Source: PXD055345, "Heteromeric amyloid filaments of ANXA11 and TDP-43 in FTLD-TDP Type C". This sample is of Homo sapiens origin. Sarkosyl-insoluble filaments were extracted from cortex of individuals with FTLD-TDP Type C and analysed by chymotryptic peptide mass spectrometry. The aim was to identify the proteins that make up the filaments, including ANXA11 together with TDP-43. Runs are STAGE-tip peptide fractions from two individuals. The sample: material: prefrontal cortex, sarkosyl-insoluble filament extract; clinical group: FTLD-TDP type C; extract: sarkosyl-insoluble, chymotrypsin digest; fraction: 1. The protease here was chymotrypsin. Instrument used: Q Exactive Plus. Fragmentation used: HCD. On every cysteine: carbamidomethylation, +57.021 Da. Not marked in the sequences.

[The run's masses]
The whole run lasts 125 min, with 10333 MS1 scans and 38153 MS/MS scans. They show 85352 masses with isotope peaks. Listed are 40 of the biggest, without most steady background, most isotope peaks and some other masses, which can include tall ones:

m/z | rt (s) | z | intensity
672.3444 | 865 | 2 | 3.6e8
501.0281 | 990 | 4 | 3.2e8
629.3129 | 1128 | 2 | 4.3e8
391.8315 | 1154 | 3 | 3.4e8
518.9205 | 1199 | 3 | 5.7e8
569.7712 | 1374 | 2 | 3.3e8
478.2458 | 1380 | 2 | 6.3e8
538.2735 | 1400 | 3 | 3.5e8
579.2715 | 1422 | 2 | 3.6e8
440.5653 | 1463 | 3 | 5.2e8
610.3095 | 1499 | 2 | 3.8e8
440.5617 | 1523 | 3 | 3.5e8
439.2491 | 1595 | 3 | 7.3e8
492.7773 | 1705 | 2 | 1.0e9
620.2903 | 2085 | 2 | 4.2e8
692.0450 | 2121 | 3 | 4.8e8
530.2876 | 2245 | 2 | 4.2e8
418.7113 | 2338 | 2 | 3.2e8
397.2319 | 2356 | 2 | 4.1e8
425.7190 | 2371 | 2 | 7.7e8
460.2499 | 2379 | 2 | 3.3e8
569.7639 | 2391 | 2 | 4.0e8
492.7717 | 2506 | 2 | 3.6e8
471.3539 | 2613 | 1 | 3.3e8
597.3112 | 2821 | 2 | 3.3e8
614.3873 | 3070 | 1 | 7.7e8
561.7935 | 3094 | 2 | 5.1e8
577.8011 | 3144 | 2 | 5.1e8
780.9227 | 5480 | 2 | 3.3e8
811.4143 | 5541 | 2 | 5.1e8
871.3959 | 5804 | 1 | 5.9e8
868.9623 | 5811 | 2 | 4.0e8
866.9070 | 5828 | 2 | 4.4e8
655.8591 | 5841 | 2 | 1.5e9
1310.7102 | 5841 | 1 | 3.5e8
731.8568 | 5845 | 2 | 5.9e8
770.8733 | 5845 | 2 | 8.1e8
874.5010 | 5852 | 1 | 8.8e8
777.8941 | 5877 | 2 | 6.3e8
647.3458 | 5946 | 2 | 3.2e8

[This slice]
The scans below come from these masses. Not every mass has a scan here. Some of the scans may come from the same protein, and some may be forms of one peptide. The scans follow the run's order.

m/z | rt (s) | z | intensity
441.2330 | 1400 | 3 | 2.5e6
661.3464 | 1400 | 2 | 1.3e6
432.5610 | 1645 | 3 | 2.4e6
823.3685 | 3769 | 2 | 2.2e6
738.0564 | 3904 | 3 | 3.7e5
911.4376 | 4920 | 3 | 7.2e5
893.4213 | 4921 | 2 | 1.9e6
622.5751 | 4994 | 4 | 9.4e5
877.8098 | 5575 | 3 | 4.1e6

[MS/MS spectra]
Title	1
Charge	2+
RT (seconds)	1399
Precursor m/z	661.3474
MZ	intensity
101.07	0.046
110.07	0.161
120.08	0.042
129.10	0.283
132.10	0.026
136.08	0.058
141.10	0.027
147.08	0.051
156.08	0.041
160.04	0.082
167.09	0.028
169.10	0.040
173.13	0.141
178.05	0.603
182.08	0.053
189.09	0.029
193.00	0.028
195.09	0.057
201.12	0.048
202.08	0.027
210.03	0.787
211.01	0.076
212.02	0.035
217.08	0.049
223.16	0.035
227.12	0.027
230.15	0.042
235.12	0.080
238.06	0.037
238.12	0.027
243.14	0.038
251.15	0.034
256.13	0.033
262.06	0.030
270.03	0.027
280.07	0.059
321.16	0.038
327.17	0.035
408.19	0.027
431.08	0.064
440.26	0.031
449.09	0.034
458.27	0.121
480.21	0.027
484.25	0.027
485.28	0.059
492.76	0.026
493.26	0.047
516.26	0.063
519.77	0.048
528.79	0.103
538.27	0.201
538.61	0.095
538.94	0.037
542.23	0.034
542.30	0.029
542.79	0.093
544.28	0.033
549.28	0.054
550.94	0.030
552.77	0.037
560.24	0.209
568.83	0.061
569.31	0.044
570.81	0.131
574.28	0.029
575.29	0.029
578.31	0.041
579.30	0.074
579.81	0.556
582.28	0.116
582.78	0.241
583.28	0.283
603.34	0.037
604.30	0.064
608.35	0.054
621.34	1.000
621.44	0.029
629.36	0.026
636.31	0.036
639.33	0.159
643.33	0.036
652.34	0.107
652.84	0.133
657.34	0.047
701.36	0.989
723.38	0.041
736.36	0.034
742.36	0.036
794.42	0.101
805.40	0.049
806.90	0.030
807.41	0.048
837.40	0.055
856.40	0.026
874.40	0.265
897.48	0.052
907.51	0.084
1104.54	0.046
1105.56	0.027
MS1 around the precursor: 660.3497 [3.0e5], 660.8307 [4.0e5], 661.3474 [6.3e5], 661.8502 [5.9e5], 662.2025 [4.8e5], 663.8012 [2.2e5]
Proposed peptides:
* TVQRTDPVSRY (very high)
From: Neurofascin (NFASC, O94856)
Explained peaks:
* 182.08 = y1
* 621.34 = y5
* 736.36 = y6
* 837.40 = y7
* 201.12 = b2
* 485.28 = b4
* 701.36 = b6
* 897.48 = b8
* 492.76 = b9^2
* 570.81 = b10^2
* 321.16 = y2-17
* 408.19 = y3-17
* 604.30 = y5-17
* 1104.54 = y9-17
* 552.77 = y9-17^2
* 569.31 = b5-17
* 484.25 = b9-17^2
* 173.13 = a2
* 652.34 = precursor-18^2
* 652.84 = precursor-17^2
* 440.26 = PVSR internal
* 101.07 = immonium Q
* 136.08 = immonium Y

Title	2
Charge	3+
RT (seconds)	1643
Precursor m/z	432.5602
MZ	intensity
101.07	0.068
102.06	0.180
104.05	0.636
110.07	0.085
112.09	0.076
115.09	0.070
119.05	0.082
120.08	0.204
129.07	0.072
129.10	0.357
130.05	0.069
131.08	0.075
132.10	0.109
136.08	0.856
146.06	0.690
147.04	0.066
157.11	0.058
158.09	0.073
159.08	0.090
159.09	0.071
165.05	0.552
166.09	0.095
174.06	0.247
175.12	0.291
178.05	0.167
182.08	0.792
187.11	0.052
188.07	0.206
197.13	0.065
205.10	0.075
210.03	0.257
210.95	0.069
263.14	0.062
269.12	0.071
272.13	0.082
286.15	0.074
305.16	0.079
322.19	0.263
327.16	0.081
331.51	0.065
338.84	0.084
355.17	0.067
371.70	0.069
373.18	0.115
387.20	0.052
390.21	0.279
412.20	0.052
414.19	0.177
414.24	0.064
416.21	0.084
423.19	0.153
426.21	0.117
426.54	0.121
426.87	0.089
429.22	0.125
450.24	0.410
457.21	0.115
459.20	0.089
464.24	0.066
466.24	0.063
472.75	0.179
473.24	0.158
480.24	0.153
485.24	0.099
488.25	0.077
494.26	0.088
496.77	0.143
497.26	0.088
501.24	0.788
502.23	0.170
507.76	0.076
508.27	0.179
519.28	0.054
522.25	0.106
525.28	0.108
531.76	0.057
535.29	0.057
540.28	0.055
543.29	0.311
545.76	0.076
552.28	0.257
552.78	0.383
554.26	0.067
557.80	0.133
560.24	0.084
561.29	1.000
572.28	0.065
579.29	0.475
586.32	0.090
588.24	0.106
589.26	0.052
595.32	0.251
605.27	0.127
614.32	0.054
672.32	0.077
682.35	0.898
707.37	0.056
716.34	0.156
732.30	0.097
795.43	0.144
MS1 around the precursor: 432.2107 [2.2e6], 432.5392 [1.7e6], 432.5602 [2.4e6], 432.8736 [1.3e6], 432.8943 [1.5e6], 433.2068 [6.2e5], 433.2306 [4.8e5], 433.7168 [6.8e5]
Proposed peptides:
* RDTQISSRAVY (very high)
From: Neurofascin (NFASC, O94856)
Explained peaks:
* 182.08 = y1
* 595.32 = y5
* 682.35 = y6
* 795.43 = y7
* 272.13 = b2
* 373.18 = b3
* 501.24 = b4
* 614.32 = b5
* 472.75 = b8^2
* 508.27 = b9^2
* 557.80 = b10^2
* 263.14 = y2-18
* 561.29 = y10-18^2
* 355.17 = b3-18
* 464.24 = b8-17^2
* 414.24 = SRAV internal
* 101.07 = immonium Q
* 112.09 = immonium R-17
* 136.08 = immonium Y

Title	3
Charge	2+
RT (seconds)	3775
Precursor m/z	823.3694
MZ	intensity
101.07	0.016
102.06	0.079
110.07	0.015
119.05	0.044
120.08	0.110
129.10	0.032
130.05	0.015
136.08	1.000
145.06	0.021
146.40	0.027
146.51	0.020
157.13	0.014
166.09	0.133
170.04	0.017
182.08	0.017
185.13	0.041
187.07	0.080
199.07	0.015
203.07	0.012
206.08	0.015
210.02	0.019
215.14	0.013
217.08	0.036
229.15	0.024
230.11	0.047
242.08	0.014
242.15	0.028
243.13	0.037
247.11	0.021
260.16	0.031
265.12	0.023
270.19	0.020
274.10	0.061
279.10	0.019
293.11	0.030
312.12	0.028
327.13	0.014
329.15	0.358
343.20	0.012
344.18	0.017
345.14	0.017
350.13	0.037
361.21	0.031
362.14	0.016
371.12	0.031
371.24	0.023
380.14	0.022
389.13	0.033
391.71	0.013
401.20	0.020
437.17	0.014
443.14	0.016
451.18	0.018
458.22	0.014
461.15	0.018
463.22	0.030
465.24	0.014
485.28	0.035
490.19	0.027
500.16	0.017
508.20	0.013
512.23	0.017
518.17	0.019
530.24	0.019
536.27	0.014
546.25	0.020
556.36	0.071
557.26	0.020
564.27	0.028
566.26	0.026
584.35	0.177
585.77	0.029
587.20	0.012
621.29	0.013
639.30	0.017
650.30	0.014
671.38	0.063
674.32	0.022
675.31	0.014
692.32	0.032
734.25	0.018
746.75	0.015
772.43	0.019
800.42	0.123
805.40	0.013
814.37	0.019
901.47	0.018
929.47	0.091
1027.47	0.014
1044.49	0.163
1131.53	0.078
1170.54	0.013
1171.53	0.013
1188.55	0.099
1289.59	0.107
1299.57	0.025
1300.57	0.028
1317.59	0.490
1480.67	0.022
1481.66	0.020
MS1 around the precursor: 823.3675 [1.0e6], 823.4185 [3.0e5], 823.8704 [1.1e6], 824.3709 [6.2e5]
Proposed peptides:
* RITNVSEEDSGEYF (very high)
From: Neurofascin (NFASC, O94856)
Explained peaks:
* 166.09 = y1
* 329.15 = y2
* 270.19 = b2
* 371.24 = b3
* 485.28 = b4
* 584.35 = b5
* 671.38 = b6
* 800.42 = b7
* 929.47 = b8
* 465.24 = b8^2
* 1044.49 = b9
* 1131.53 = b10
* 566.26 = b10^2
* 1188.55 = b11
* 1317.59 = b12
* 391.71 = b7-18^2
* 1027.47 = b9-17
* 557.26 = b10-18^2
* 1170.54 = b11-18
* 585.77 = b11-18^2
* 1299.57 = b12-18
* 1300.57 = b12-17
* 650.30 = b12-18^2
* 556.36 = a5
* 772.43 = a7
* 901.47 = a8
* 1289.59 = a12
* 814.37 = precursor-18^2
* 145.06 = SG internal
* 187.07 = GE internal
* 199.07 = SE-18 internal
* 203.07 = DS internal
* 215.14 = IT internal
* 217.08 = SE internal
* 265.12 = EY-28 internal
* 274.10 = SGE internal
* 293.11 = EY internal
* 350.13 = GEY internal
* 389.13 = EDSG internal
* 437.17 = SGEY internal
* 461.15 = SEED internal
* 102.06 = immonium E
* 120.08 = immonium F
* 136.08 = immonium Y
* 1171.53 = b11-18 iso1

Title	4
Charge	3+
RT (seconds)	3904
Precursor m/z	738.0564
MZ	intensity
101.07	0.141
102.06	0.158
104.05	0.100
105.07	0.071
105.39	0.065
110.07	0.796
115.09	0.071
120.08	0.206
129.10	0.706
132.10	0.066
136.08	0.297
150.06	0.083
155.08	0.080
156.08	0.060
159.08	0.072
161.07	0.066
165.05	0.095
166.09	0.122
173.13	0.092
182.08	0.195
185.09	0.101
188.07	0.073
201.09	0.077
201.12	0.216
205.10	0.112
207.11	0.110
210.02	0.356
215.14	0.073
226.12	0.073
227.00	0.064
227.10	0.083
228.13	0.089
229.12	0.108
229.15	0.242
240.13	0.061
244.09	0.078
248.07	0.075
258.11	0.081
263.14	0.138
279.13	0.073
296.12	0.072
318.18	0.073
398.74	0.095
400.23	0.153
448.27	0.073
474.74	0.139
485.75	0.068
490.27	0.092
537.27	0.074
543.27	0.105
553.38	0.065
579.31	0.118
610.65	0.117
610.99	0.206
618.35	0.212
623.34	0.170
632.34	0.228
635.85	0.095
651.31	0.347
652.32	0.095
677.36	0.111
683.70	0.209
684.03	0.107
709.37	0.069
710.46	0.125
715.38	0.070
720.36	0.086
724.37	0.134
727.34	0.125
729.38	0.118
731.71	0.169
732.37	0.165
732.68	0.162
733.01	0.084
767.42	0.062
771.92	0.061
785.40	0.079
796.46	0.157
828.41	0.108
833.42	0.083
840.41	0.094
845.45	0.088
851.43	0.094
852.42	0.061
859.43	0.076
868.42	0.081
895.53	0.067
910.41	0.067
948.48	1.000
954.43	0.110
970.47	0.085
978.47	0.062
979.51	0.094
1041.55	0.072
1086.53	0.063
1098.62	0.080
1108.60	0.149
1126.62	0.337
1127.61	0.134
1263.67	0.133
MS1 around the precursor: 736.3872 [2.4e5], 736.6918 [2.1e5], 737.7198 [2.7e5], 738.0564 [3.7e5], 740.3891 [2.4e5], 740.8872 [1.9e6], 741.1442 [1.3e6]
Proposed peptides:
* RVIAINEVGSSHPSLPSERY with an M+1 precursor (high)
From: Neurofascin (NFASC, O94856)
Explained peaks:
* 182.08 = y1
* 651.31 = y5
* 851.43 = y7
* 948.48 = y8
* 474.74 = y8^2
* 543.27 = y9^2
* 553.38 = b5
* 796.46 = b7
* 398.74 = b7^2
* 895.53 = b8
* 448.27 = b8^2
* 1126.62 = b11
* 1263.67 = b12
* 632.34 = b12^2
* 833.42 = y7-18
* 120.08 = b2-17^2
* 1108.60 = b11-18
* 623.34 = b12-18^2
* 715.38 = b14-18^2
* 771.92 = b15-18^2
* 1098.62 = a11
* 731.71 = precursor-18^3
* 102.06 = immonium E
* 110.07 = immonium H
* 136.08 = immonium Y

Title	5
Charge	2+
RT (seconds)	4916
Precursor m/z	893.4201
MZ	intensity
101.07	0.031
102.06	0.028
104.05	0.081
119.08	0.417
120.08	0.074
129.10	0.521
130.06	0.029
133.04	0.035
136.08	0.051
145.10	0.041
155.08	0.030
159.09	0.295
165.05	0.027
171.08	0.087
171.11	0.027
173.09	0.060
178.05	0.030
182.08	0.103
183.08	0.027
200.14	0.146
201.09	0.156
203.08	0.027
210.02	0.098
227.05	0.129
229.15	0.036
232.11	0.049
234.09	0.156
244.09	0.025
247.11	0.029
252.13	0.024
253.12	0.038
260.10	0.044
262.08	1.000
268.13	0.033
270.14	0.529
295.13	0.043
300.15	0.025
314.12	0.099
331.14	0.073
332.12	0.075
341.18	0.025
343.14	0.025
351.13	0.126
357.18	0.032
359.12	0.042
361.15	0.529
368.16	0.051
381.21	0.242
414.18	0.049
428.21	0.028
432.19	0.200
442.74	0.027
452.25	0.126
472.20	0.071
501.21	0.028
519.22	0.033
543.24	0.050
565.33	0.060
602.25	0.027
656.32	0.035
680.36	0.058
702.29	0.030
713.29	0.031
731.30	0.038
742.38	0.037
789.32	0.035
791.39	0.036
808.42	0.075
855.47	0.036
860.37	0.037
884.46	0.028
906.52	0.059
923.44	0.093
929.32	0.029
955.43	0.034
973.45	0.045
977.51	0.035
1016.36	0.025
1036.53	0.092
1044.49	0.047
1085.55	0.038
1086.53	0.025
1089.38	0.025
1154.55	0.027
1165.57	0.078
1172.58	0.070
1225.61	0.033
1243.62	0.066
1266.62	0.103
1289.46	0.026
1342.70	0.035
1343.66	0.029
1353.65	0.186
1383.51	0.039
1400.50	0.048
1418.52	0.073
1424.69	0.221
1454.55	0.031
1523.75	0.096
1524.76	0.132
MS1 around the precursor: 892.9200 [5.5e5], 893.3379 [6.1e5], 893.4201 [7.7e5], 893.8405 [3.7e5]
Proposed peptides:
* TCVASTELDQDLAKAY with an M+1 precursor (very high)
From: Neurofascin (NFASC, O94856)
Explained peaks:
* 182.08 = y1
* 253.12 = y2
* 381.21 = y3
* 452.25 = y4
* 565.33 = y5
* 680.36 = y6
* 808.42 = y7
* 923.44 = y8
* 1036.53 = y9
* 1165.57 = y10
* 1266.62 = y11
* 1353.65 = y12
* 1424.69 = y13
* 1523.75 = y14
* 262.08 = b2
* 361.15 = b3
* 432.19 = b4
* 519.22 = b5
* 791.39 = y7-17
* 343.14 = b3-18
* 414.18 = b4-18
* 501.21 = b5-18
* 602.25 = b6-18
* 731.30 = b7-18
* 234.09 = a2
* 171.11 = VA internal
* 200.14 = AK internal
* 232.11 = CV-28 internal
* 244.09 = DQ internal
* 260.10 = CV internal
* 300.15 = DLA internal
* 331.14 = CVA internal
* 357.18 = LDQ internal
* 359.12 = DQD internal
* 428.21 = QDLA internal
* 472.20 = LDQD internal
* 101.07 = immonium Q
* 102.06 = immonium E
* 133.04 = immonium C(cam)
* 136.08 = immonium Y
* 1524.76 = y14 iso1

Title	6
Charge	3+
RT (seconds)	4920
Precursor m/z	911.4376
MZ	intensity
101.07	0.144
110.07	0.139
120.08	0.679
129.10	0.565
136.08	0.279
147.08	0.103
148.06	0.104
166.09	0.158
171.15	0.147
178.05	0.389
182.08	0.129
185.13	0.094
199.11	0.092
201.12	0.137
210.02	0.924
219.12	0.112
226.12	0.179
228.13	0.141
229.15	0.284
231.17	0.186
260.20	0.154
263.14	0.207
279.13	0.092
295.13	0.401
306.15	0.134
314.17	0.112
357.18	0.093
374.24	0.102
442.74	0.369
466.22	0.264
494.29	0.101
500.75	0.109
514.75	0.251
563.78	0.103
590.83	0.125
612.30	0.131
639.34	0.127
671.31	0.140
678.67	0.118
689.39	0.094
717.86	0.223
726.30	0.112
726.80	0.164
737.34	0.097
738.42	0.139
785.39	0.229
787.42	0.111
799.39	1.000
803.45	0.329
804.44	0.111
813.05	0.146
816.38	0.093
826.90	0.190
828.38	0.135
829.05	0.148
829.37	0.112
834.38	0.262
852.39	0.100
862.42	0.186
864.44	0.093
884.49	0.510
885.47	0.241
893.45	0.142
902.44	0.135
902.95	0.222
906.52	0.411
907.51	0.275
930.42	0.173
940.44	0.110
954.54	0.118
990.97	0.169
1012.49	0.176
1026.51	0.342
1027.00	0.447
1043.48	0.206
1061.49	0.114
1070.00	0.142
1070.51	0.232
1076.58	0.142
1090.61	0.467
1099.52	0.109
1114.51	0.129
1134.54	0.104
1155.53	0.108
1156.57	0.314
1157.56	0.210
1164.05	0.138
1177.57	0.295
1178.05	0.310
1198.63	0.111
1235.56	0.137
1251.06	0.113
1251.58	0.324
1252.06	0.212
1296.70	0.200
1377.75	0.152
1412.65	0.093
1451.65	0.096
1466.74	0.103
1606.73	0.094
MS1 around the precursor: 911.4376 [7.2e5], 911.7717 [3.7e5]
Proposed peptides:
* TTRGVAERTPSFMYPQ(deam)GTASSQM(ox)VL (low)
* TTRGVAERTPSFMYPQGTASSQ(deam)M(ox)VL (very low)
* TTRGVAERTPSFMYPQGTASSQM(ox)VL with an M+1 precursor (very low)
From: Neurofascin (NFASC, O94856)
Explained peaks (top candidate):
* 231.17 = y2
* 717.86 = b13^2
* 799.39 = b14^2
* 1027.00 = b19^2
* 1070.51 = b20^2
* 1178.05 = b22^2
* 1251.58 = b23^2
* 101.07 = immonium Q
* 120.08 = immonium F
* 136.08 = immonium Y

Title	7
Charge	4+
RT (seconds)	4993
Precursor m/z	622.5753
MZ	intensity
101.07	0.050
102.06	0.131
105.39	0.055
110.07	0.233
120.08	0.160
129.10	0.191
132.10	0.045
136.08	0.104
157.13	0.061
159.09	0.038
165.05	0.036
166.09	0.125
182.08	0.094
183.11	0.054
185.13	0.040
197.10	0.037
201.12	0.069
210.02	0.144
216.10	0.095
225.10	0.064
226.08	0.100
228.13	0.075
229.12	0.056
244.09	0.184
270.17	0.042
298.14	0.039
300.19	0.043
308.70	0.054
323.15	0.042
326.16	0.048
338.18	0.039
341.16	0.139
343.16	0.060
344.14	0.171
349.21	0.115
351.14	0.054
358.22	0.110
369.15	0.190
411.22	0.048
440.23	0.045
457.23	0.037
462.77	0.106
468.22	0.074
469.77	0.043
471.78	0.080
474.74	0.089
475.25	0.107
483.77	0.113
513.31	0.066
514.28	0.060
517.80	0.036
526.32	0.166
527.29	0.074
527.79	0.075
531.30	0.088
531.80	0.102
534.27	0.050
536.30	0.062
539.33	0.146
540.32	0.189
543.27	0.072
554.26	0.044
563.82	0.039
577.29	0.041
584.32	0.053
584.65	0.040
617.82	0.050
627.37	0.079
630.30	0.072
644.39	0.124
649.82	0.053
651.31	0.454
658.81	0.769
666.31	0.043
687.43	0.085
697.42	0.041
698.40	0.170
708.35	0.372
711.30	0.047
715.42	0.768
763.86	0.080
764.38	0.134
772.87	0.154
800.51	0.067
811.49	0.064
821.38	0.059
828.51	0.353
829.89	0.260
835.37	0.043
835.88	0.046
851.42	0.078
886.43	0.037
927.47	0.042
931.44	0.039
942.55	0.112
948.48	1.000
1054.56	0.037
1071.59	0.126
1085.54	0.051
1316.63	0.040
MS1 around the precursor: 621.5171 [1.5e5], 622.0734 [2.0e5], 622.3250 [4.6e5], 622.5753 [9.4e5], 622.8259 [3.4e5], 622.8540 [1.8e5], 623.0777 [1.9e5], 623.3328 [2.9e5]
Proposed peptides:
* QFRVIAINEVGSSHPSLPSERY with an M+1 precursor (very high)
From: Neurofascin (NFASC, O94856)
Explained peaks:
* 182.08 = y1
* 338.18 = y2
* 554.26 = y4
* 651.31 = y5
* 326.16 = y5^2
* 851.42 = y7
* 948.48 = y8
* 474.74 = y8^2
* 1085.54 = y9
* 543.27 = y9^2
* 630.30 = y11^2
* 1316.63 = y12
* 658.81 = y12^2
* 708.35 = y13^2
* 772.87 = y14^2
* 829.89 = y15^2
* 886.43 = y16^2
* 531.30 = b4
* 644.39 = b5
* 715.42 = b6
* 358.22 = b6^2
* 828.51 = b7
* 942.55 = b8
* 471.78 = b8^2
* 1071.59 = b9
* 536.30 = b9^2
* 931.44 = y8-17
* 534.27 = y9-18^2
* 649.82 = y12-18^2
* 763.86 = y14-18^2
* 821.38 = y15-17^2
* 514.28 = b4-17
* 627.37 = b5-17
* 697.42 = b6-18
* 698.40 = b6-17
* 349.21 = b6-18^2
* 811.49 = b7-17
* 462.77 = b8-18^2
* 1054.56 = b9-17
* 527.29 = b9-18^2
* 527.79 = b9-17^2
* 101.07 = a1
* 687.43 = a6
* 800.51 = a7
* 617.82 = precursor-18^4
* 157.13 = IA-28 internal
* 183.11 = SL-18 internal
* 185.13 = IA internal
* 197.10 = SH-28 internal
* 201.12 = SL internal
* 216.10 = NE-28 internal
* 225.10 = SH internal
* 226.08 = NE-18 internal
* 228.13 = IN internal
* 229.12 = EV internal
* 244.09 = NE internal
* 343.16 = NEV internal
* 369.15 = GSSH internal
* 102.06 = immonium E
* 110.07 = immonium H
* 120.08 = immonium F
* 136.08 = immonium Y

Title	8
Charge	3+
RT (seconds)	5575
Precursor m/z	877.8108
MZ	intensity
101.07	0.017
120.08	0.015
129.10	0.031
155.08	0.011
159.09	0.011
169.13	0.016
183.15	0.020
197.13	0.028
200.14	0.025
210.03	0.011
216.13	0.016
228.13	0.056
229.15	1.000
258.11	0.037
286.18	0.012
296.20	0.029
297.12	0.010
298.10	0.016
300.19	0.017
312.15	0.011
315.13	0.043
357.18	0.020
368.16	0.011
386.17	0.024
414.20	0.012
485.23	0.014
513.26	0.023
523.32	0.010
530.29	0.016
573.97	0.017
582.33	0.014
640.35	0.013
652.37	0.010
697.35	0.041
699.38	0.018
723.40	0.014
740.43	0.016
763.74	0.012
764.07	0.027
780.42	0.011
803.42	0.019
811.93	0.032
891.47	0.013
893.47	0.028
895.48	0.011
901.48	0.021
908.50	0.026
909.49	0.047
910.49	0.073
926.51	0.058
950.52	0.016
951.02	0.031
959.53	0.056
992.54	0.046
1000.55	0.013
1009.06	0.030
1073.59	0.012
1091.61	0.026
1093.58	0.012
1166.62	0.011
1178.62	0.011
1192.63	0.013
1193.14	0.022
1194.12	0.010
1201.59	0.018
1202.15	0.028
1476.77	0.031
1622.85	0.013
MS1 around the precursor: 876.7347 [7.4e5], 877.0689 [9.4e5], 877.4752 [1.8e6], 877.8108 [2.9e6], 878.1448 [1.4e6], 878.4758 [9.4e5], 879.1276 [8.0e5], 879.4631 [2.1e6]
Proposed peptides:
* QVSKSPLWPKENLDPVVVQEGAPL with an M+1 precursor (high)
From: Neurofascin (NFASC, O94856)
Explained peaks:
* 229.15 = y2
* 300.19 = y3
* 1202.15 = y22^2
* 228.13 = b2
* 530.29 = b5
* 740.43 = b7
* 926.51 = b8
* 1622.85 = b14
* 811.93 = b14^2
* 959.53 = b17^2
* 1009.06 = b18^2
* 513.26 = b5-17
* 723.40 = b7-17
* 908.50 = b8-18
* 909.49 = b8-17
* 803.42 = b14-17^2
* 901.48 = b16-17^2
* 950.52 = b17-18^2
* 951.02 = b17-17^2
* 1000.55 = b18-17^2
* 1192.63 = b22-18^2
* 101.07 = a1
* 200.14 = a2
* 169.13 = PV-28 internal
* 197.13 = PV internal
* 216.13 = SK internal
* 258.11 = QE internal
* 296.20 = PVV internal
* 297.12 = QEG-18 internal
* 312.15 = DPV internal
* 315.13 = QEG internal
* 357.18 = ENL internal
* 386.17 = QEGA internal
* 414.20 = VQEG internal
* 523.32 = PVVVQ internal
* 582.33 = PKENL internal
* 652.37 = PVVVQE internal
* 697.35 = PKENLD internal
* 159.09 = immonium W
* 910.49 = b8-17 iso1
* 1193.14 = b22-18^2 iso1

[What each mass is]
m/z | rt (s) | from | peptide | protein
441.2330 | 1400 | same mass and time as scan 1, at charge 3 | TVQRTDPVSRY | NFASC
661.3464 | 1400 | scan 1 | TVQRTDPVSRY | NFASC
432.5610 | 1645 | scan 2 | RDTQISSRAVY | NFASC
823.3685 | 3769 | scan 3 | RITNVSEEDSGEYF | NFASC
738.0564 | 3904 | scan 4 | RVIAINEVGSSHPSLPSERY with an M+1 precursor | NFASC
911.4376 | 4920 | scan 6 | TTRGVAERTPSFMYPQ(deam)GTASSQM(ox)VL (uncertain) | NFASC
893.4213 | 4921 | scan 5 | TCVASTELDQDLAKAY with an M+1 precursor | NFASC
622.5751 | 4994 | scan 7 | QFRVIAINEVGSSHPSLPSERY with an M+1 precursor | NFASC
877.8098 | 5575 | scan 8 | QVSKSPLWPKENLDPVVVQEGAPL with an M+1 precursor | NFASC

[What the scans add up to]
- Scans 1, 2, 3, 4, 5, 6, 7 and 8: 8 peptides of Neurofascin (NFASC, O94856). These scans cover residues 135-158, 235-259, 302-315, 396-406, 591-606, 699-720 and 993-1003 of its 1347 residues.